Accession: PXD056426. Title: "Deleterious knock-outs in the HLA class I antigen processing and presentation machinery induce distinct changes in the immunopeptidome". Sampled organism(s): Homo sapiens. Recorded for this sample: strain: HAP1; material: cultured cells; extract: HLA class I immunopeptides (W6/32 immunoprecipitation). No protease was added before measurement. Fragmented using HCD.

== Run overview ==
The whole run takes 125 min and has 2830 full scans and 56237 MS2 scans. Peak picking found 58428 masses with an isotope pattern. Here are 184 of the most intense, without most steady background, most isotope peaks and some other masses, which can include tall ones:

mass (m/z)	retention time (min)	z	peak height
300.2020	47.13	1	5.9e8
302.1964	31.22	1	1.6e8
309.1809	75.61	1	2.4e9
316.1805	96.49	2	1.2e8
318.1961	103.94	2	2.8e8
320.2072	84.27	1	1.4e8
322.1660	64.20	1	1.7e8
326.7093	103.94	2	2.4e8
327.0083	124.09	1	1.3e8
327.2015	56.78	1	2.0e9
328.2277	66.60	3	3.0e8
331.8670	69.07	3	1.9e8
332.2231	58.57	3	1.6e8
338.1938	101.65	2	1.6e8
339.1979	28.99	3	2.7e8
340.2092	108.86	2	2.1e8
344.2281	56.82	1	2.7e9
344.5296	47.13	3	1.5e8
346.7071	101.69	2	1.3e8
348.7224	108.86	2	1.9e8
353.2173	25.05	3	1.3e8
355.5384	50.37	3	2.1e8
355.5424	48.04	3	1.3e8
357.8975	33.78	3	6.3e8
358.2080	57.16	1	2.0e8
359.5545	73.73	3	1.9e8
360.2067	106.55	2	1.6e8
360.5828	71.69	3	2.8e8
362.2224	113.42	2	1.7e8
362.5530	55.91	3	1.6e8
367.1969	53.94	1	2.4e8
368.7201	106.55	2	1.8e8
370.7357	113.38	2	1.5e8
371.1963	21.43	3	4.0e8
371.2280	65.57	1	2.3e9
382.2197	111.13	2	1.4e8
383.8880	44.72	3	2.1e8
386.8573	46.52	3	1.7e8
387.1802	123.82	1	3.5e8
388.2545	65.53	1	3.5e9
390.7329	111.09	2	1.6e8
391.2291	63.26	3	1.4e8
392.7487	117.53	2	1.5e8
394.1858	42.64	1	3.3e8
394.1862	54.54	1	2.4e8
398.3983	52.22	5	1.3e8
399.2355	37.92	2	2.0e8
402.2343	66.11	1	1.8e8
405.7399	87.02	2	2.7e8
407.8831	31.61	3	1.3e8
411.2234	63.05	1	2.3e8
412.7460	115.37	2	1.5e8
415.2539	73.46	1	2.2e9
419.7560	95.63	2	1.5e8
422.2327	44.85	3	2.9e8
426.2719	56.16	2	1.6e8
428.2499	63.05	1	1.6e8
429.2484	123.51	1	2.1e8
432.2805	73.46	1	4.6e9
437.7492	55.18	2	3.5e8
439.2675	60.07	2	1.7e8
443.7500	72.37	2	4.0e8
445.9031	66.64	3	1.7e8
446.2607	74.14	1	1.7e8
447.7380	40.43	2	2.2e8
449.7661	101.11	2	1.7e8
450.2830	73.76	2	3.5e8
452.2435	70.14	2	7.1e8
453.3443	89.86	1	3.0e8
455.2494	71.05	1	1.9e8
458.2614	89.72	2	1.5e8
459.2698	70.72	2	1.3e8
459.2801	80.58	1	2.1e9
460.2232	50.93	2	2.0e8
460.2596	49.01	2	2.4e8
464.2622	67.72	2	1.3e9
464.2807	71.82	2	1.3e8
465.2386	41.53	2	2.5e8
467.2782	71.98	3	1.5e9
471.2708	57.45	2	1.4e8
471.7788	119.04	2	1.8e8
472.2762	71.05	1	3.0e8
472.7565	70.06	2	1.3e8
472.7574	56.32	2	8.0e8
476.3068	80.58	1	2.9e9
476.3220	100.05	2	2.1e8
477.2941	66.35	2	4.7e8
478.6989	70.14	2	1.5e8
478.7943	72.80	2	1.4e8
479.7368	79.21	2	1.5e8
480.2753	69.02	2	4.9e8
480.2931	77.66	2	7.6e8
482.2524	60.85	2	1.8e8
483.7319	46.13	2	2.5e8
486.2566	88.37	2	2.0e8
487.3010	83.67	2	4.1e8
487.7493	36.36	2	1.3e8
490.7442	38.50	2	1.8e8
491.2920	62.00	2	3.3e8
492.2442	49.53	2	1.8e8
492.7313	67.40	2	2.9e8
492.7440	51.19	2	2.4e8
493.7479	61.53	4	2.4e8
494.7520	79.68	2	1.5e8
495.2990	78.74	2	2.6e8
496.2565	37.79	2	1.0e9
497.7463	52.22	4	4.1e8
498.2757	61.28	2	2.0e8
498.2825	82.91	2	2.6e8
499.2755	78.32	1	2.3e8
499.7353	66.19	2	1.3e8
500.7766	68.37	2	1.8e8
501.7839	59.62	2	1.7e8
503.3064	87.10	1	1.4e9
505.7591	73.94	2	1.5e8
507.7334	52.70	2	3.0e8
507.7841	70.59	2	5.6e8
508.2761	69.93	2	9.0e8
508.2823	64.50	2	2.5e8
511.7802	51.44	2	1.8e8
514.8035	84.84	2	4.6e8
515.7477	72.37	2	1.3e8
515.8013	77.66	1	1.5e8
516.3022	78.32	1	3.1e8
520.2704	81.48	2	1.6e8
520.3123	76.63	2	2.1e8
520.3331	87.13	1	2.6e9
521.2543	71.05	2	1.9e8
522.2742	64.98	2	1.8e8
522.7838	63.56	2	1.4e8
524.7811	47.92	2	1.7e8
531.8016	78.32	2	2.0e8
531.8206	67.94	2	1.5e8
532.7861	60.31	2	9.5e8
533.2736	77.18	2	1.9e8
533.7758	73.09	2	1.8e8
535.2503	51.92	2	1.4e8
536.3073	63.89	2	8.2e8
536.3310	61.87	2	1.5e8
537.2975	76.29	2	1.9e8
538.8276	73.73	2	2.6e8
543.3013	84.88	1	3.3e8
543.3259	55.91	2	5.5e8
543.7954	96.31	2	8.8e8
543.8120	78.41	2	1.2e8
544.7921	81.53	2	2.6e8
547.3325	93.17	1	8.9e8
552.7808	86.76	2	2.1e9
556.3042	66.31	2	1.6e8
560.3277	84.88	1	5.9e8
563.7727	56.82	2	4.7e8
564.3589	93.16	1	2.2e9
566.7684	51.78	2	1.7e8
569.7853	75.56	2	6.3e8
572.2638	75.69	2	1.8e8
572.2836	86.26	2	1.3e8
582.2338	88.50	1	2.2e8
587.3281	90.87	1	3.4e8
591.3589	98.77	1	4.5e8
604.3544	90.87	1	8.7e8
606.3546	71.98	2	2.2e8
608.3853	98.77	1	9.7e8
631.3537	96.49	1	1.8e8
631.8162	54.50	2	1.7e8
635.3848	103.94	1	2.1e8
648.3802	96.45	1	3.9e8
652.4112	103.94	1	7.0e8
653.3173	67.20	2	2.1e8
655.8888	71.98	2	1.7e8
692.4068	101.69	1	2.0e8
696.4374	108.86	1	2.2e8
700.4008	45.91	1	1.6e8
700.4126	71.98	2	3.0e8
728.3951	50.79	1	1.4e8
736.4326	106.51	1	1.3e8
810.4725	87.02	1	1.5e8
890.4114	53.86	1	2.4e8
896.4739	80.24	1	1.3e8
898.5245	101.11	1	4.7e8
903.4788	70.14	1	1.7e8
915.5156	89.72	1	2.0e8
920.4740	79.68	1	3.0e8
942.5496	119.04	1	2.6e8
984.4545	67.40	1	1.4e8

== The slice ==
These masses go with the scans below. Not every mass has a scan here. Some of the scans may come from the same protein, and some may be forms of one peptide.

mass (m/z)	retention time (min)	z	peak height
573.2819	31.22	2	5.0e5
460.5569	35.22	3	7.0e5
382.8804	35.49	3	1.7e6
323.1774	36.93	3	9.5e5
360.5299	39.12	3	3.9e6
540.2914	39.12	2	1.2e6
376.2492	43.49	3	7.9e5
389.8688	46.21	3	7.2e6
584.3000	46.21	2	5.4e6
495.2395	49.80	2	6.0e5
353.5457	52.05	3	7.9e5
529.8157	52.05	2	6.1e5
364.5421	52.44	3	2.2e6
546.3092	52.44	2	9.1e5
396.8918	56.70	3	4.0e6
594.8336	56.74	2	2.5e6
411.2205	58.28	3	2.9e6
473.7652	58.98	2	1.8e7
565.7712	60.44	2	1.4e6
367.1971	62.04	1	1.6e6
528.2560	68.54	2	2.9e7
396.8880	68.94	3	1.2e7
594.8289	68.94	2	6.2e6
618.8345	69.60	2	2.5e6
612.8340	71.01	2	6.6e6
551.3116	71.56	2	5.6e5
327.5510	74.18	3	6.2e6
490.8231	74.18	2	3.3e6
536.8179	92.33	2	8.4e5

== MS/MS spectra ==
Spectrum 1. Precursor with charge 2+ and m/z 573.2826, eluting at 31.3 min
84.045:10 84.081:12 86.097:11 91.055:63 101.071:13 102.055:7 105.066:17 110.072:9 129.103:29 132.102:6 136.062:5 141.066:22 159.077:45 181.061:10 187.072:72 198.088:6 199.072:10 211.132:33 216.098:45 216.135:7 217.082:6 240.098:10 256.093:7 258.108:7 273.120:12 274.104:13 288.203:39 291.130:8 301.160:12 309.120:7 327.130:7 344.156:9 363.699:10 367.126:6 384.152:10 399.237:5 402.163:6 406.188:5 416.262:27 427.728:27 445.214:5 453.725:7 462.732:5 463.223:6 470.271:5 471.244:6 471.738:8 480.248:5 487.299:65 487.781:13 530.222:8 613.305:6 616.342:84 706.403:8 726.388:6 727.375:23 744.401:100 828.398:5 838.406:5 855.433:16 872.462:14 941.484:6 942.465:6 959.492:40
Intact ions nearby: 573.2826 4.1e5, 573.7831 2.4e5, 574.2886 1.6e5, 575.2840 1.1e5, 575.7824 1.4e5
Putative peptide: GESQQEAQRL 0.99
Peak assignments: y1 132.102, y2 288.203, y3 416.262, y4 487.299, y5 616.342, y6 744.401, y7 872.462, y8 959.492, y8²⁺ 480.248, b2 187.072, b3 274.104, b4 402.163, b5 530.222, y3-NH3 399.237, y4-NH3 470.271, y6-H2O 726.388, y6-NH3 727.375, y6-H2O²⁺ 363.699, y7-NH3 855.433, y7-H2O²⁺ 427.728, y8-H2O 941.484, y8-NH3 942.465, y8-H2O²⁺ 471.244, y8-NH3²⁺ 471.738, b3-H2O 256.093, b4-H2O 384.152, a2 159.077, internal SQ-H2O 198.088, internal ES-H2O 199.072, internal SQ 216.098, internal ES 217.082, internal QE-H2O 240.098, internal QE 258.108, internal SQQ 344.156, imm. E-H2O 84.045, imm. L/I 86.097, imm. Q 101.071, imm. E 102.055

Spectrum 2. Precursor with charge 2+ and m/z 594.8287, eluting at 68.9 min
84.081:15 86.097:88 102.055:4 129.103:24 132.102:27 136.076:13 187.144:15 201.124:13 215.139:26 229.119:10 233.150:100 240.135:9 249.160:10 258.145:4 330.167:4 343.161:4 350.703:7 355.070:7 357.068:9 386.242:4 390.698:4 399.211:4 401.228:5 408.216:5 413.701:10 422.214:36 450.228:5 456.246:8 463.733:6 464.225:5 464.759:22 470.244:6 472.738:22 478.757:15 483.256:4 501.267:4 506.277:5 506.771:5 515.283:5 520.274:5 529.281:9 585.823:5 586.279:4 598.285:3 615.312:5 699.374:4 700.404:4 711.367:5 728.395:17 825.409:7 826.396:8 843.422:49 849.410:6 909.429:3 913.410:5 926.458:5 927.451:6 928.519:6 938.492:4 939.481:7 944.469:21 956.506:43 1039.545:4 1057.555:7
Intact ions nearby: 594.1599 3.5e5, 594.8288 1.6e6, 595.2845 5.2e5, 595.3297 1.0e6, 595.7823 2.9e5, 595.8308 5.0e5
Putative peptide: KEKDNIDITL 0.99
Peak assignments: y1 132.102, y2 233.150, b2 258.145, b3 386.242, b4 501.267, b5 615.312, b6 728.395, b7 843.422, b7²⁺ 422.214, b8 956.506, b8²⁺ 478.757, b9 1057.555, b9²⁺ 529.281, y2-H2O 215.139, b2-H2O 240.135, b4-H2O 483.256, b5-NH3 598.285, b6-NH3 711.367, b7-H2O 825.409, b7-NH3 826.396, b7-NH3²⁺ 413.701, b8-H2O 938.492, b8-NH3 939.481, b8-NH3²⁺ 470.244, b9-H2O 1039.545, b9-H2O²⁺ 520.274, a6 700.404, p-H2O²⁺ 585.823, internal ID-CO 201.124, internal ID 229.119, internal DIT 330.167, internal DNI 343.161, internal NIDI 456.246, imm. K-NH3 84.081, imm. L/I 86.097, imm. E 102.055

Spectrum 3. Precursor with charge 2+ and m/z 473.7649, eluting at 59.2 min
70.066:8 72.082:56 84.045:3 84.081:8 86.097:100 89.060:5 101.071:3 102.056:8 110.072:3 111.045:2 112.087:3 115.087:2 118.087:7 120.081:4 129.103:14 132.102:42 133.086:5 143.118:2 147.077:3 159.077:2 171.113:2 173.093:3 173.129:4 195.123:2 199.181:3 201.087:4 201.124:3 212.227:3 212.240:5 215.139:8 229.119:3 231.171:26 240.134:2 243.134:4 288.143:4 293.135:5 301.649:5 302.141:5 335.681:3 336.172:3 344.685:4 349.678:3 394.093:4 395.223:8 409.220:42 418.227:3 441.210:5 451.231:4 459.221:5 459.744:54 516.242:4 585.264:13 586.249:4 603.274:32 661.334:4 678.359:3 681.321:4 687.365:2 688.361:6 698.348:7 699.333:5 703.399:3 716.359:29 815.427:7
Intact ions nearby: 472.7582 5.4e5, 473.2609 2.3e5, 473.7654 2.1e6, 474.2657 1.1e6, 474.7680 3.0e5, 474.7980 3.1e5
Putative peptide: KESGNSIVL 0.98
Peak assignments: y1 132.102, y2 231.171, b5 516.242, b6 603.274, b6²⁺ 302.141, b7 716.359, b8 815.427, b2-H2O 240.134, b6-H2O 585.264, b6-NH3 586.249, b6-H2O²⁺ 293.135, b7-H2O 698.348, b7-NH3 699.333, b7-H2O²⁺ 349.678, a7 688.361, internal SI-CO 173.129, internal SI 201.124, imm. V 72.082, imm. E-H2O 84.045, imm. K-NH3 84.081, imm. L/I 86.097, imm. E 102.056

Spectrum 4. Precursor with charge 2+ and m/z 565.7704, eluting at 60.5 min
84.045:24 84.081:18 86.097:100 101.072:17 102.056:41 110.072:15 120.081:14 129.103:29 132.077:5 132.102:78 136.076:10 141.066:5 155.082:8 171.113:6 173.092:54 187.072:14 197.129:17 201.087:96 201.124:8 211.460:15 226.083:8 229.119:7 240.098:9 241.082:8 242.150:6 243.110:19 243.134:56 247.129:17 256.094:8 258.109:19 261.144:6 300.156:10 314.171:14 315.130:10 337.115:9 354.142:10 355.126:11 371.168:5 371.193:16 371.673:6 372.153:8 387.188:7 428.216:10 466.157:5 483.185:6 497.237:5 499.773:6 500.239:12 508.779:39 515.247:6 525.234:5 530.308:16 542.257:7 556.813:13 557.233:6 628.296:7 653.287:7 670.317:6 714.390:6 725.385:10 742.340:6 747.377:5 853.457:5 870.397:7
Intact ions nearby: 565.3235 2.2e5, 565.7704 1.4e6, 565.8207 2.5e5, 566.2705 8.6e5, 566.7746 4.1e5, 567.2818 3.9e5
Putative peptide: AELGEQNQEL 0.99
Peak assignments: y1 132.102, y2 261.144, b2 201.087, b3 314.171, b4 371.193, b5 500.239, b6 628.296, b7 742.340, b8 870.397, y2-H2O 243.134, a2 173.092, internal LG 171.113, internal GE 187.072, internal EQ-H2O 240.098, internal QN 243.110, internal EQ 258.109, internal ELG 300.156, internal GEQ 315.130, internal EQN-H2O 354.142, internal QNQ 371.168, internal EQN 372.153, internal LGEQ 428.216, imm. E-H2O 84.045, imm. L/I 86.097, imm. Q 101.072, imm. E 102.056

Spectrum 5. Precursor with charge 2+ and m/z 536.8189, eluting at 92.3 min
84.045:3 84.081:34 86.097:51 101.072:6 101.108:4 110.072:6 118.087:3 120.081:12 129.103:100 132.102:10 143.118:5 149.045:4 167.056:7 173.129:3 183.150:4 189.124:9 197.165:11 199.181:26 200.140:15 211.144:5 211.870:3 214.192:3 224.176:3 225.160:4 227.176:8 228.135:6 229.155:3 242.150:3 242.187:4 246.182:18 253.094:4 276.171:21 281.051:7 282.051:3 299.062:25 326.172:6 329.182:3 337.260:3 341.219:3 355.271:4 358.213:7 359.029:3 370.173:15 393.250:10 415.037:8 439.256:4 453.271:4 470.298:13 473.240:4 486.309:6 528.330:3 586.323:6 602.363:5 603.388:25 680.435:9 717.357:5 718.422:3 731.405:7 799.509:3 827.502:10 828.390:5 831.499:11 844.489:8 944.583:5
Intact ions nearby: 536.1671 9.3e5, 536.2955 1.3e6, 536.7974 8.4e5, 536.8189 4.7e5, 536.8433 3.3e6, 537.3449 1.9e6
Putative peptide: KLLEELGTGL 0.90
Peak assignments: y1 132.102, y2 189.124, b2 242.187, b3 355.271, y4-H2O 329.182, b2-H2O 224.176, b2-NH3 225.160, b3-H2O 337.260, a1 101.108, a2 214.192, imm. E-H2O 84.045, imm. K-NH3 84.081, imm. L/I 86.097

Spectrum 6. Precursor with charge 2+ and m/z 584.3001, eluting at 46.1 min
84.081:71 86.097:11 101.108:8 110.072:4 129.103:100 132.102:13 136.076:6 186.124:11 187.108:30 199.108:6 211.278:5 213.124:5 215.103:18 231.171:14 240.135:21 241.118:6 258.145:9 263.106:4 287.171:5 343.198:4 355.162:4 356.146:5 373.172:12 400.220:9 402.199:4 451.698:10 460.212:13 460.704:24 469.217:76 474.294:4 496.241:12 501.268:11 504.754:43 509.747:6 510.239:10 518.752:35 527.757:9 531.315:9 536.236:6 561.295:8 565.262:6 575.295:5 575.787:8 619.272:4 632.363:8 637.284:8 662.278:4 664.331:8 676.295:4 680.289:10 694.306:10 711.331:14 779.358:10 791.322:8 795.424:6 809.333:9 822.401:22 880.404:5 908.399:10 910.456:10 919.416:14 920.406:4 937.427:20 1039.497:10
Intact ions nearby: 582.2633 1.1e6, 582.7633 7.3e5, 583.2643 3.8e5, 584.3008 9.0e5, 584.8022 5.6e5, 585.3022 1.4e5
Putative peptide: KEDYTGKDVL 0.99
Peak assignments: y1 132.102, y2 231.171, y4 474.294, y5 531.315, y6 632.363, y7 795.424, y8 910.456, y9 1039.497, b2 258.145, b3 373.172, b4 536.236, b5 637.284, b6 694.306, b7 822.401, b8 937.427, b8²⁺ 469.217, b9²⁺ 518.752, b2-H2O 240.135, b2-NH3 241.118, b3-H2O 355.162, b3-NH3 356.146, b5-H2O 619.272, b6-H2O 676.295, b8-H2O 919.416, b8-NH3 920.406, b8-H2O²⁺ 460.212, b8-NH3²⁺ 460.704, b9-H2O²⁺ 509.747, b9-NH3²⁺ 510.239, a1 101.108, p-H2O²⁺ 575.295, p-NH3²⁺ 575.787, internal GK 186.124, internal DV-CO 187.108, internal DV 215.103, internal TGK 287.171, internal KDV 343.198, internal GKDV 400.220, internal TGKD 402.199, imm. K-NH3 84.081, imm. L/I 86.097, imm. Y 136.076

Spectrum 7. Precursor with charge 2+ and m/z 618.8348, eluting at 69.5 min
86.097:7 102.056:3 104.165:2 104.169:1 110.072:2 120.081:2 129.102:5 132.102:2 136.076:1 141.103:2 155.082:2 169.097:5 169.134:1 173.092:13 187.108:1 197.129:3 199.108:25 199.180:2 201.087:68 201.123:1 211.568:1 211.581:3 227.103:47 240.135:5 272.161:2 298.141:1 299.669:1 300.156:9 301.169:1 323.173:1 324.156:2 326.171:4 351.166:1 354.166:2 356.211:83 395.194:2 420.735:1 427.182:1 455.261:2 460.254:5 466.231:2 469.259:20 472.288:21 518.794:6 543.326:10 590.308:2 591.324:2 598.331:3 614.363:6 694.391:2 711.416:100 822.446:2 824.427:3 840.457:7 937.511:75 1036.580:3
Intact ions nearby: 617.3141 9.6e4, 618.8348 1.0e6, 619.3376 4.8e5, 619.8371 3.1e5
Putative peptide: AEVPEPAAPSRL 0.99
Peak assignments: y1 132.102, y4 472.288, y5 543.326, y6 614.363, y7 711.416, y7²⁺ 356.211, y8 840.457, y8²⁺ 420.735, y9 937.511, y9²⁺ 469.259, y10 1036.580, y10²⁺ 518.794, b2 201.087, b3 300.156, y4-NH3 455.261, y7-NH3 694.391, y8-H2O 822.446, y9-H2O²⁺ 460.254, a2 173.092, a3 272.161, internal PA-CO 141.103, internal PA 169.097, internal VP-CO 169.134, internal VP 197.129, internal PE-CO 199.108, internal PE 227.103, internal PAA 240.135, internal EPA 298.141, internal PEP 324.156, internal EVP 326.171, internal PEPA 395.194, internal PEPAA 466.231, imm. L/I 86.097, imm. E 102.056

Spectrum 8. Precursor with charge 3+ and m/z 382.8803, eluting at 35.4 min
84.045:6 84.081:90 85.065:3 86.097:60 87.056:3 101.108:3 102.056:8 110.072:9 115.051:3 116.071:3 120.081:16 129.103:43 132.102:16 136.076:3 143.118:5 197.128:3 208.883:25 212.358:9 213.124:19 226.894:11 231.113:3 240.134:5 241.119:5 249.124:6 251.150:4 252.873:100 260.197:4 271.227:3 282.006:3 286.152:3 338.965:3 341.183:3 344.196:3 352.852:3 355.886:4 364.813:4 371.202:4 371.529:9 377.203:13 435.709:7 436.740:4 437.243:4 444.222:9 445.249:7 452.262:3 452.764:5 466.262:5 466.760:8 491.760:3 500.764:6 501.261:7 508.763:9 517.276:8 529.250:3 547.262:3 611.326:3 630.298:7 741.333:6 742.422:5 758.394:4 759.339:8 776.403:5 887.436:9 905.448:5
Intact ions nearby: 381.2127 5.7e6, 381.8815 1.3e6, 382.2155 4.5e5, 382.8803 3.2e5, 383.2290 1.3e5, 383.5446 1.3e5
Putative peptide: KEFNRPDKL 0.99
Peak assignments: y1 132.102, y2 260.197, y6 742.422, y7²⁺ 445.249, b7 887.436, b7²⁺ 444.222, y7-NH3²⁺ 436.740, y8-H2O²⁺ 500.764, y8-NH3²⁺ 501.261, b2-H2O 240.134, b2-NH3 241.119, b7-NH3²⁺ 435.709, a1 101.108, p-NH3³⁺ 377.203, internal PDK 341.183, internal EFNR 547.262, imm. E-H2O 84.045, imm. K-NH3 84.081, imm. L/I 86.097, imm. N 87.056, imm. E 102.056, imm. F 120.081, y7-NH3²⁺ isotope 437.243

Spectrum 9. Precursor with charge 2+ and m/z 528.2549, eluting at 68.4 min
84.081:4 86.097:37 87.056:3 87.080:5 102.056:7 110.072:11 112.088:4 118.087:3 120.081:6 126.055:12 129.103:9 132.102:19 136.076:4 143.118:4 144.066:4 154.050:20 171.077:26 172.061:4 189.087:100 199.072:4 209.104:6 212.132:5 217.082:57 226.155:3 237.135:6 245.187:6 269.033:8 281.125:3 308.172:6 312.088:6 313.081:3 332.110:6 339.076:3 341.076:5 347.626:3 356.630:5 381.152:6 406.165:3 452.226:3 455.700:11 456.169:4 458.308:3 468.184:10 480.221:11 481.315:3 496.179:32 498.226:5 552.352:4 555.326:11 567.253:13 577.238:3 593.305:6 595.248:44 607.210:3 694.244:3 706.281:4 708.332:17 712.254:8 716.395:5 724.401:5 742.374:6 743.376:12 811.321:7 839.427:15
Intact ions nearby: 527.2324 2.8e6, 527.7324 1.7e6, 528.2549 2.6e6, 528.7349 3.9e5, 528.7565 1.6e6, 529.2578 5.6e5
Putative peptide: SEDGDAHVLL 0.99
Peak assignments: y1 132.102, y2 245.187, y4 481.315, y5 552.352, y7 724.401, y8 839.427, b2 217.082, b3 332.110, b7 712.254, b7²⁺ 356.630, b8 811.321, b8²⁺ 406.165, b2-H2O 199.072, b7-H2O 694.244, b7-H2O²⁺ 347.626, a2 189.087, internal AH 209.104, internal HV 237.135, internal AHV 308.172, internal GDAH 381.152, imm. L/I 86.097, imm. E 102.056, imm. H 110.072

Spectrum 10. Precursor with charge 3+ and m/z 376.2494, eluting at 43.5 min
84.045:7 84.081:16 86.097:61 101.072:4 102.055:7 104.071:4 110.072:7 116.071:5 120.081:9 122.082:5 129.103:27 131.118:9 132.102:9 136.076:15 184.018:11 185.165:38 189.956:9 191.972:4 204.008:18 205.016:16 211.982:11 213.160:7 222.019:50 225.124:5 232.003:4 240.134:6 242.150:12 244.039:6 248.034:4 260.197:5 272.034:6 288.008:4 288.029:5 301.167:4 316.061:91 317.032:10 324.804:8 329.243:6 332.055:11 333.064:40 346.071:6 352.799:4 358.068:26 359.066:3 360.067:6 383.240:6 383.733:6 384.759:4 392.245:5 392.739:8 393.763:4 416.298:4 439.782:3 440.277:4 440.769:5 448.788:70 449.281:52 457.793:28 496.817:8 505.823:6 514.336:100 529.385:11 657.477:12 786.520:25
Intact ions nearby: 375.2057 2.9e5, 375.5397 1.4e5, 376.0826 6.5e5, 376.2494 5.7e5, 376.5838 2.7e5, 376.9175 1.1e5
Putative peptide: VLQEKLRKL 0.99
Peak assignments: y1 132.102, y2 260.197, y3 416.298, y4 529.385, y5 657.477, y5²⁺ 329.243, y6 786.520, y6²⁺ 393.763, y7²⁺ 457.793, y8²⁺ 514.336, b2 213.160, y6-H2O²⁺ 384.759, y7-H2O²⁺ 448.788, y7-NH3²⁺ 449.281, y8-NH3²⁺ 505.823, a2 185.165, internal LQ 242.150, imm. E-H2O 84.045, imm. K-NH3 84.081, imm. L/I 86.097, imm. Q 101.072, imm. E 102.055

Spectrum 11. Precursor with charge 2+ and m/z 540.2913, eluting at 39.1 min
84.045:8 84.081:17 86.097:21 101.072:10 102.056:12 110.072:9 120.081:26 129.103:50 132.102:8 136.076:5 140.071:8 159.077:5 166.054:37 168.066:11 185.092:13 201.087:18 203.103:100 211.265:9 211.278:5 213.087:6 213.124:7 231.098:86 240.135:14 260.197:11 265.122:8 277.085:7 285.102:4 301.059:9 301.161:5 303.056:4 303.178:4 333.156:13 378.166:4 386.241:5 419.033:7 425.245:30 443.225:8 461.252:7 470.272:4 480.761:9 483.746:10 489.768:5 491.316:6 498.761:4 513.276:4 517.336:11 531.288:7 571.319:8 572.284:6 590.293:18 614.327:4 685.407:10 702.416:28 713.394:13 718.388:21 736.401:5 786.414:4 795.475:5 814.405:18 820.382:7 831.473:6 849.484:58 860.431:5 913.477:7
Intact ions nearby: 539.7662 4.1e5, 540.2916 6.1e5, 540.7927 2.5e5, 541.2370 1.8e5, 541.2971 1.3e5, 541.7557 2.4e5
Putative peptide: TEFGQKEKL 0.99
Peak assignments: y1 132.102, y2 260.197, y4 517.336, y6 702.416, y7 849.484, y7²⁺ 425.245, y8²⁺ 489.768, b2 231.098, b3 378.166, b7 820.382, y7-H2O 831.473, y8-H2O²⁺ 480.761, b2-H2O 213.087, a2 203.103, p-H2O²⁺ 531.288, internal FGQ 333.156, internal KEK 386.241, internal GQKE 443.225, internal FGQK 461.252, imm. E-H2O 84.045, imm. K-NH3 84.081, imm. L/I 86.097, imm. Q 101.072, imm. E 102.056, imm. F 120.081

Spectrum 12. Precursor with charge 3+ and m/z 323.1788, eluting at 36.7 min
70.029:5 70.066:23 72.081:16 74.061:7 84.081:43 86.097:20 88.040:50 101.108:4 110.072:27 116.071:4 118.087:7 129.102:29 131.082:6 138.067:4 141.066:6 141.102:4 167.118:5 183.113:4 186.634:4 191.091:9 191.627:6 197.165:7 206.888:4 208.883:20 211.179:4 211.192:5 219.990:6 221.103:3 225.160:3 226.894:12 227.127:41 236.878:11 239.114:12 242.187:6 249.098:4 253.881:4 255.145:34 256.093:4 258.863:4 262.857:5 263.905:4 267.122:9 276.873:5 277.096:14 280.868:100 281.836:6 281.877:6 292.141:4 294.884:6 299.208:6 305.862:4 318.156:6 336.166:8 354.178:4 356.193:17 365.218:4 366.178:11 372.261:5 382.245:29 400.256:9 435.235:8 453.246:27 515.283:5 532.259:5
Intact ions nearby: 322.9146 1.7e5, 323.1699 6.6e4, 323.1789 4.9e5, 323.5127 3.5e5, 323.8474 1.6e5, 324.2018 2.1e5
Putative peptide: KLGTDPTHV 0.99
Peak assignments: y1 118.087, y2 255.145, y3 356.193, y4 453.246, y4²⁺ 227.127, b2 242.187, b3 299.208, b4 400.256, b5 515.283, y4-H2O 435.235, b2-NH3 225.160, b3-H2O²⁺ 141.102, b4-H2O 382.245, b4-H2O²⁺ 191.627, a1 101.108, a4 372.261, internal PTH-H2O 318.156, internal PTH 336.166, imm. P 70.066, imm. V 72.081, imm. T 74.061, imm. K-NH3 84.081, imm. L/I 86.097, imm. D 88.040, imm. H 110.072

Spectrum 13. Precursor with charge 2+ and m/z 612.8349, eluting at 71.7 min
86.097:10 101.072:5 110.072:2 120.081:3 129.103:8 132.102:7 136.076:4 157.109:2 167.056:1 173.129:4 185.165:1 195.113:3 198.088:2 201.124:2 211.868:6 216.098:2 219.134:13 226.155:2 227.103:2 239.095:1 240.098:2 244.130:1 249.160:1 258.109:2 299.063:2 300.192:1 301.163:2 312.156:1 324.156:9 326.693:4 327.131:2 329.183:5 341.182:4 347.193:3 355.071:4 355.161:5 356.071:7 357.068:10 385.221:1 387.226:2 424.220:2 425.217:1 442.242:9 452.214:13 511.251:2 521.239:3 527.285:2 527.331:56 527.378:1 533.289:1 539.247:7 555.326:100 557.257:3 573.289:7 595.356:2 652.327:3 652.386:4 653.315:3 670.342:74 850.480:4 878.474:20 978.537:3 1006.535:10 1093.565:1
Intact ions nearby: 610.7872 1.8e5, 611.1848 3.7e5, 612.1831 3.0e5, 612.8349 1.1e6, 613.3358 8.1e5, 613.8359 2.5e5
Putative peptide: REVGIPPEQSL 0.99
Peak assignments: y1 132.102, y2 219.134, y3 347.193, y5 573.289, y6 670.342, b3 385.221, b4 442.242, b5 555.326, b6 652.386, b6²⁺ 326.693, b8 878.474, b9 1006.535, b10 1093.565, y2-H2O 201.124, y3-H2O 329.183, y6-H2O 652.327, y6-NH3 653.315, b4-NH3 425.217, a5 527.331, a8 850.480, a9 978.537, internal PP 195.113, internal QS-H2O 198.088, internal QS 216.098, internal PE 227.103, internal EQ-H2O 240.098, internal EQ 258.109, internal PPE 324.156, internal PEQ 355.161, internal PPEQ 452.214, internal PPEQS 539.247, imm. L/I 86.097, imm. Q 101.072

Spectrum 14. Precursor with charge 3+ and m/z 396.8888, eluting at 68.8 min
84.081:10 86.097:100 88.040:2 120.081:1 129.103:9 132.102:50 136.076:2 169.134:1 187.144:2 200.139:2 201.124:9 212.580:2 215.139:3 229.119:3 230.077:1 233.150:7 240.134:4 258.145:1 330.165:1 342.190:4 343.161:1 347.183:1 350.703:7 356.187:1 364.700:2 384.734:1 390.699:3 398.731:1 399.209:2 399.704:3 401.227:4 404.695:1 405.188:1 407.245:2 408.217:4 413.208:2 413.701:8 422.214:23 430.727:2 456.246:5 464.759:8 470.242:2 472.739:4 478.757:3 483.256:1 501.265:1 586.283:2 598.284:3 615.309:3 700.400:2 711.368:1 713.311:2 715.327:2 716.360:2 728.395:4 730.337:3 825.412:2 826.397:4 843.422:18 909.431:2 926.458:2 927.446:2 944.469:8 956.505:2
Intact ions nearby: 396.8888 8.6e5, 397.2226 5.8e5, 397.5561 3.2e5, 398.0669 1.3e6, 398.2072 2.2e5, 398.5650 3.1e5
Same neutral mass as scan 2, in a different charge state and at about the same time. Recurring here: scan 2's b5, b6, b7, b7²⁺, b8, b8²⁺, y1 and y2.
Putative peptide: KEKDNIDITL 0.99
Peak assignments: y1 132.102, y2 233.150, b2 258.145, b4 501.265, b5 615.309, b6 728.395, b6²⁺ 364.700, b7 843.422, b7²⁺ 422.214, b8 956.505, b8²⁺ 478.757, y2-H2O 215.139, b2-H2O 240.134, b4-H2O 483.256, b5-NH3 598.284, b6-NH3 711.368, b6-NH3²⁺ 356.187, b7-H2O 825.412, b7-NH3 826.397, b7-H2O²⁺ 413.208, b7-NH3²⁺ 413.701, b8-NH3²⁺ 470.242, a6 700.400, internal ID-CO 201.124, internal ID 229.119, internal DN 230.077, internal DIT 330.165, internal DNI 343.161, internal NIDI 456.246, imm. K-NH3 84.081, imm. L/I 86.097, imm. D 88.040

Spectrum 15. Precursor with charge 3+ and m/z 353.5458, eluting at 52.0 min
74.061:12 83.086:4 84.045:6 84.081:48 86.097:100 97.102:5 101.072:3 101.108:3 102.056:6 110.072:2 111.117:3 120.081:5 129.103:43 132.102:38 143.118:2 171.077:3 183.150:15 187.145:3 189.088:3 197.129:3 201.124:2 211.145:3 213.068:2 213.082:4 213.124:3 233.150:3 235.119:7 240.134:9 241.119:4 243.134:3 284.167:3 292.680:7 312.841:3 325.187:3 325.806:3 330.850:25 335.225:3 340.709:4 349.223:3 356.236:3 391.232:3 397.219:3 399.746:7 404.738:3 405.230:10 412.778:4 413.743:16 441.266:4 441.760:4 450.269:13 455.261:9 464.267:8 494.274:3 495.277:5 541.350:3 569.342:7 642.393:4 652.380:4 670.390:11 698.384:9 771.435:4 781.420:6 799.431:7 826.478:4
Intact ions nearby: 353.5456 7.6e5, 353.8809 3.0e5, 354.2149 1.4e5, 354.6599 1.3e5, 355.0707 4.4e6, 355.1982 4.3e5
Putative peptide: KEVARLETL 0.98
Peak assignments: y1 132.102, y2 233.150, b5²⁺ 292.680, b6²⁺ 349.223, b7 826.478, b7²⁺ 413.743, b8²⁺ 464.267, b2-H2O 240.134, b2-NH3 241.119, b5-NH3²⁺ 284.167, b6-NH3²⁺ 340.709, b7-H2O²⁺ 404.738, b7-NH3²⁺ 405.230, b8-H2O²⁺ 455.261, a1 101.108, internal LE 243.134, imm. T 74.061, imm. E-H2O 84.045, imm. K-NH3 84.081, imm. L/I 86.097, imm. E 102.056

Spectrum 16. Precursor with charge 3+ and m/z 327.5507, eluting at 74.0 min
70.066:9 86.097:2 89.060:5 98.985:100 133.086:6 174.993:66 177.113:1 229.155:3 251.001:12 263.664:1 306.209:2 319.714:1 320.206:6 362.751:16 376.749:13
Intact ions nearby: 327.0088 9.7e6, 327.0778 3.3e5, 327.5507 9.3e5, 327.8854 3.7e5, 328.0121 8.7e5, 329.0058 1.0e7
Putative peptide: RAARALLPL 0.90
Peak assignments: y2 229.155, b5²⁺ 263.664, b6²⁺ 320.206, b7²⁺ 376.749, imm. P 70.066, imm. L/I 86.097

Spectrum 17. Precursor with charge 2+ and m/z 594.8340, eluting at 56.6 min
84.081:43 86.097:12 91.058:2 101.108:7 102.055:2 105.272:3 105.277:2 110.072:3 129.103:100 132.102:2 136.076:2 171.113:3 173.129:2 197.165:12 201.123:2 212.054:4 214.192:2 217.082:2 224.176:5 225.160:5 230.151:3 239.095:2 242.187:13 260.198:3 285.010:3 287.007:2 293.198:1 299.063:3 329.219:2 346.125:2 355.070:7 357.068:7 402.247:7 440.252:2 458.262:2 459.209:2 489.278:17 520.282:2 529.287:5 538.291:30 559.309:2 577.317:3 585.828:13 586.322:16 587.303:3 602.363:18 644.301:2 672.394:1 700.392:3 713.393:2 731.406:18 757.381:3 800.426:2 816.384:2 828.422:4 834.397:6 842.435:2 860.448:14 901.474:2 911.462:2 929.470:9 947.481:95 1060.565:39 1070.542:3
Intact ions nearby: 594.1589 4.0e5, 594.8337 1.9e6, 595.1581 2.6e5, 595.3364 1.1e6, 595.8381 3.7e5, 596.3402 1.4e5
Putative peptide: KLSEELSGGRL 0.99
Peak assignments: y1 132.102, y4 402.247, y5 489.278, y6 602.363, y7 731.406, y8 860.448, y9 947.481, y10 1060.565, b2 242.187, b3 329.219, b4 458.262, b5 587.303, b6 700.392, b10²⁺ 529.287, y7-H2O 713.393, y8-H2O 842.435, y9-H2O 929.470, b2-H2O 224.176, b2-NH3 225.160, b4-H2O 440.252, b10-H2O²⁺ 520.282, a1 101.108, a2 214.192, a5 559.309, a6 672.394, p-H2O²⁺ 585.828, p-NH3²⁺ 586.322, internal LS-CO 173.129, internal LS 201.123, internal SE 217.082, internal SEE 346.125, internal LSEE 459.209, imm. K-NH3 84.081, imm. L/I 86.097, imm. E 102.055

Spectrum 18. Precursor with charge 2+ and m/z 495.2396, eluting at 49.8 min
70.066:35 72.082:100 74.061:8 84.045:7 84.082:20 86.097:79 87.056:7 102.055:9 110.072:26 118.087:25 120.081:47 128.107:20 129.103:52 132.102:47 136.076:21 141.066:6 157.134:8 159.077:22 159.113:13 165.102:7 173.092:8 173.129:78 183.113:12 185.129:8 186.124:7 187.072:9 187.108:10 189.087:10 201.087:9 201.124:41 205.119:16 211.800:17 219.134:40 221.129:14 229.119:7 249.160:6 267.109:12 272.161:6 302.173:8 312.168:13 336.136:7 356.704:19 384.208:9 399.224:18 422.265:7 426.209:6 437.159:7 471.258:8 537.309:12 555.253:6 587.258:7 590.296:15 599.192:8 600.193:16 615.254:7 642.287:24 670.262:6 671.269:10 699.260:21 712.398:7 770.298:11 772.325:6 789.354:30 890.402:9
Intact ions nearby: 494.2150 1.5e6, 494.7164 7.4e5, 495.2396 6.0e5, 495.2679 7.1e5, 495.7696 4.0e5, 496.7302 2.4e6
Putative peptide: VTFSENHGV 0.99
Peak assignments: y1 118.087, y3 312.168, y4 426.209, y5 555.253, y6 642.287, y7 789.354, y8 890.402, b2 201.124, y7-NH3 772.325, b2-H2O 183.113, a2 173.129, imm. V 72.082, imm. T 74.061, imm. E-H2O 84.045, imm. N 87.056, imm. E 102.055, imm. H 110.072, imm. F 120.081

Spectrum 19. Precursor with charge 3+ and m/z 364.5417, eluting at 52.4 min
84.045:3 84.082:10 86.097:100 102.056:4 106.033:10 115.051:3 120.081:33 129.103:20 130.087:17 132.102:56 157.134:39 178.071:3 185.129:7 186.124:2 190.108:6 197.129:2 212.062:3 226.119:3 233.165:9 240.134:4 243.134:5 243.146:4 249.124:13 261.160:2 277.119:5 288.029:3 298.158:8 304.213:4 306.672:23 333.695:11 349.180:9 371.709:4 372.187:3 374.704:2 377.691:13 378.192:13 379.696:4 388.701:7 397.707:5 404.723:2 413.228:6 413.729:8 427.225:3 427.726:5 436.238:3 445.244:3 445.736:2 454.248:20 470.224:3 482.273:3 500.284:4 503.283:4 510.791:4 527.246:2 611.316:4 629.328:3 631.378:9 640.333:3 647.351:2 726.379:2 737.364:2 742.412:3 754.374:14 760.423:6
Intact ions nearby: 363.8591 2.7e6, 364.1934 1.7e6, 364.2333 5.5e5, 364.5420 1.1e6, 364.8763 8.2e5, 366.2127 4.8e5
Putative peptide: ALFEKNKEL 0.99
Peak assignments: y1 132.102, y4 503.283, y5 631.378, y6 760.423, y7²⁺ 454.248, y8²⁺ 510.791, b2 185.129, y2-H2O 243.134, y6-H2O 742.412, y6-H2O²⁺ 371.709, y7-H2O²⁺ 445.244, y7-NH3²⁺ 445.736, a2 157.134, internal LF-CO 233.165, internal KN 243.146, internal FE-CO 249.124, internal LF 261.160, internal FE 277.119, internal EKN 372.187, internal EKNK 500.284, imm. E-H2O 84.045, imm. K-NH3 84.082, imm. L/I 86.097, imm. E 102.056, imm. F 120.081

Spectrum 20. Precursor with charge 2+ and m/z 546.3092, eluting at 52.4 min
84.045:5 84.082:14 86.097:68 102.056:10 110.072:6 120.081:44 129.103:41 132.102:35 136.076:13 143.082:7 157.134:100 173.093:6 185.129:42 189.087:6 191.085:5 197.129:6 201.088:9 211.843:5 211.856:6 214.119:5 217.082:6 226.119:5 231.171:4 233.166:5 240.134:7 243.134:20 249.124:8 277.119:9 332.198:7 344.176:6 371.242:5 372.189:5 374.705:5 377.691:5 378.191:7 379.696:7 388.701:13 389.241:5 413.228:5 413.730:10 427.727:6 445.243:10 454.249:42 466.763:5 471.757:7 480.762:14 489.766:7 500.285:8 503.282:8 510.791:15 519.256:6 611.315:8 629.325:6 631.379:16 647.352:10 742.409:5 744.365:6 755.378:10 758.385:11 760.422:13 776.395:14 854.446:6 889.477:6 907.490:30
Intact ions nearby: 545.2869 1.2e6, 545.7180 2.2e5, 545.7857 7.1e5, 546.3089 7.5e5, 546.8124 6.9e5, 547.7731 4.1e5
The same neutral mass as scan 19, in a different charge state and at about the same time. Shared peaks include scan 19's b2, y1, y4, y5, y6, y7²⁺ and y8²⁺.
Putative peptide: ALFEKNKEL 0.99
Peak assignments: y1 132.102, y3 389.241, y4 503.282, y5 631.379, y6 760.422, y7 907.490, y7²⁺ 454.249, y8²⁺ 510.791, b2 185.129, b3 332.198, b8²⁺ 480.762, y2-H2O 243.134, y6-H2O 742.409, y7-H2O 889.477, y7-H2O²⁺ 445.243, b8-H2O²⁺ 471.757, a2 157.134, internal FE-CO 249.124, internal FE 277.119, internal KNK 371.242, internal EKN 372.189, internal EKNK 500.285, internal FEKN 519.256, imm. E-H2O 84.045, imm. K-NH3 84.082, imm. L/I 86.097, imm. E 102.056, imm. F 120.081

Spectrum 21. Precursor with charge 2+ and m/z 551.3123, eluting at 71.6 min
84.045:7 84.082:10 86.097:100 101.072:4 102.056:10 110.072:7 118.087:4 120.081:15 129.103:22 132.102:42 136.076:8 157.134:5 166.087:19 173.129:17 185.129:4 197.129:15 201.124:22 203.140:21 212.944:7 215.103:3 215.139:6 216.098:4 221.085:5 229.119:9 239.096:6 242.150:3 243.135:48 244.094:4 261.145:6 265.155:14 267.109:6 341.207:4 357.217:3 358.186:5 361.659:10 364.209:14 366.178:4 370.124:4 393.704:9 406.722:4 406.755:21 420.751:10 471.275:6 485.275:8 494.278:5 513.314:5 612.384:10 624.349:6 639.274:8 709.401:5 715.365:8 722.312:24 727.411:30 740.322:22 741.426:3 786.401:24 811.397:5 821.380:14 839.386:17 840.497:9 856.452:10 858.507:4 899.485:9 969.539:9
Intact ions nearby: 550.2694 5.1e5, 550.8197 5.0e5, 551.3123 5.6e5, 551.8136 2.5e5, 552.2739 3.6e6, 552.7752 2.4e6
Putative peptide: KEVETQALAL 0.99
Peak assignments: y1 132.102, y2 203.140, b3 357.217, b6 715.365, b6²⁺ 358.186, b7 786.401, b7²⁺ 393.704, b8 899.485, y2-H2O 185.129, imm. E-H2O 84.045, imm. K-NH3 84.082, imm. L/I 86.097, imm. Q 101.072, imm. E 102.056

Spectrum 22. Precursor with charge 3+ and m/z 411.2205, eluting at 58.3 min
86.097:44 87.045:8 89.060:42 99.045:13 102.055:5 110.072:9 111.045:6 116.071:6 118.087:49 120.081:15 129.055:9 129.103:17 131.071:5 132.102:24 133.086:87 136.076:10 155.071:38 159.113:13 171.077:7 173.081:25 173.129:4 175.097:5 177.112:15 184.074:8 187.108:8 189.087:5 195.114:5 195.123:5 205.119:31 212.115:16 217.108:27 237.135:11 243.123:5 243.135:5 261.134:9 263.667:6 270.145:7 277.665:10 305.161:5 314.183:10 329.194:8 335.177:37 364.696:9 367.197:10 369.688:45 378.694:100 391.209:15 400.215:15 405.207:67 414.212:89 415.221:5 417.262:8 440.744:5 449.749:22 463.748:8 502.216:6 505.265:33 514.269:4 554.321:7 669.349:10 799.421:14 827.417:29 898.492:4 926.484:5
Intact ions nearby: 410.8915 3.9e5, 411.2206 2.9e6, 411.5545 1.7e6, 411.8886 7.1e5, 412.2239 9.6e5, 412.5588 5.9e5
Putative peptide: RLFHDSAVTSV 0.99
Peak assignments: y1 118.087, y2 205.119, b3 417.262, b4 554.321, b4²⁺ 277.665, b5 669.349, b5²⁺ 335.177, b6²⁺ 378.694, b7 827.417, b7²⁺ 414.212, b8 926.484, b8²⁺ 463.748, b9²⁺ 514.269, y2-H2O 187.108, b6-H2O²⁺ 369.688, b7-H2O²⁺ 405.207, b9-H2O²⁺ 505.265, a7 799.421, a8 898.492, internal TS-H2O 171.077, internal TS 189.087, imm. L/I 86.097, imm. H 110.072, imm. F 120.081

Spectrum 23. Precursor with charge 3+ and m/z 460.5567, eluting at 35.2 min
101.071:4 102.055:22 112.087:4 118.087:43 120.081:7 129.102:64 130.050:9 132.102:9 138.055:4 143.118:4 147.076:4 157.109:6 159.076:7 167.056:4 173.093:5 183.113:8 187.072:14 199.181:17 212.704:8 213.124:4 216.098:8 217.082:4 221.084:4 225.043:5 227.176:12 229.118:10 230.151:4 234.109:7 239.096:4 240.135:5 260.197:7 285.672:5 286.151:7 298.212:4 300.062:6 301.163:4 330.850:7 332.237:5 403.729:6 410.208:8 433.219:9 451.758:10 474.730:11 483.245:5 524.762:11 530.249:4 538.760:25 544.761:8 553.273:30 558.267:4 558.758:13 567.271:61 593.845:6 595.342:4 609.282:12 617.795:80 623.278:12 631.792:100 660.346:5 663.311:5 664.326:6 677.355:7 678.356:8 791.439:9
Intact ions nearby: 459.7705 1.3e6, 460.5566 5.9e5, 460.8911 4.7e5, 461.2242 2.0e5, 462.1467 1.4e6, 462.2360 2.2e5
Putative peptide: REFTEREQGEV 0.99
Peak assignments: y1 118.087, b2 286.151, b3 433.219, b5 663.311, b6²⁺ 410.208, b7²⁺ 474.730, b8²⁺ 538.760, b9²⁺ 567.271, b10²⁺ 631.792, y2-H2O 229.118, b8-NH3²⁺ 530.249, b9-H2O²⁺ 558.267, b9-NH3²⁺ 558.758, b10-NH3²⁺ 623.278, imm. Q 101.071, imm. E 102.055, imm. R-NH3 112.087, imm. F 120.081

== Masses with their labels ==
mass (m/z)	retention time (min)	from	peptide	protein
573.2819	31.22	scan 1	GESQQEAQRL	NUMA1
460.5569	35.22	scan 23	REFTEREQGEV	UCHL1
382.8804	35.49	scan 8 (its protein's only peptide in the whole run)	KEFNRPDKL	ZNF341 (rests on one peptide)
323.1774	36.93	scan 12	KLGTDPTHV	VPS39
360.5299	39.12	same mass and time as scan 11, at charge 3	TEFGQKEKL	SACS
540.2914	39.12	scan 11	TEFGQKEKL	SACS
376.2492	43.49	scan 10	VLQEKLRKL	MYLIP
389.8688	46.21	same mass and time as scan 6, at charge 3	KEDYTGKDVL	SMS
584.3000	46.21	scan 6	KEDYTGKDVL	SMS
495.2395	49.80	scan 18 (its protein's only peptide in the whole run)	VTFSENHGV	CD200 (rests on one peptide)
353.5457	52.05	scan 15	KEVARLETL	NUMA1
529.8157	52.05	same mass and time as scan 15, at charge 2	KEVARLETL	NUMA1
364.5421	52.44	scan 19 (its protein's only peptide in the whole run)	ALFEKNKEL	CCDC102A (rests on one peptide)
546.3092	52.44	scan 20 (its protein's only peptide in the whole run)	ALFEKNKEL	CCDC102A (rests on one peptide)
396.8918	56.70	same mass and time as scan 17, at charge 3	KLSEELSGGRL	ACTR3
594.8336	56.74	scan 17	KLSEELSGGRL	ACTR3
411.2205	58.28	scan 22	RLFHDSAVTSV	DCAF4 (or a close relative)
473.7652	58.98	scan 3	KESGNSIVL	MYLIP
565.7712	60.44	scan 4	AELGEQNQEL	NOP9
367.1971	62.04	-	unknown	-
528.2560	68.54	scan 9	SEDGDAHVLL	PELP1
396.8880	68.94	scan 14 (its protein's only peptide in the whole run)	KEKDNIDITL	ARL8A (or a close relative) (rests on one peptide)
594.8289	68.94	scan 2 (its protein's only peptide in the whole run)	KEKDNIDITL	ARL8A (or a close relative) (rests on one peptide)
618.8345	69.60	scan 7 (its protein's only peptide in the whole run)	AEVPEPAAPSRL	SOX2 (rests on one peptide)
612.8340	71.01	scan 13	REVGIPPEQSL	ACTR3 (or a close relative)
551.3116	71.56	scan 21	KEVETQALAL	NOP9
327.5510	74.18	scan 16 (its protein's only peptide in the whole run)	RAARALLPL	COL6A1 (rests on one peptide)
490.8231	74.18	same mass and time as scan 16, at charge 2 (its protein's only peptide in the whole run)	RAARALLPL	COL6A1 (rests on one peptide)
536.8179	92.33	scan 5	KLLEELGTGL	HEATR6

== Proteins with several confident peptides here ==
- Scans 1 and 15: 2 peptides of Nuclear mitotic apparatus protein 1 (NUMA1, Q14980). These scans cover residues 914-922 and 1580-1589 of its 2115 residues.
- Scans 3 and 10: 2 peptides of E3 ubiquitin-protein ligase MYLIP (MYLIP, Q8WY64). These scans cover residues 243-251 and 373-381 of its 445 residues.
- Scans 4 and 21: 2 peptides of Nucleolar protein 9 (NOP9, Q86U38). These scans cover residues 91-100 and 582-591 of its 636 residues.
- Scans 13 and 17: 2 peptides of Actin-related protein 3 (ACTR3, P61158). These scans cover residues 211-221 and 348-358 of its 418 residues. 1 of the peptides could also come from a close relative.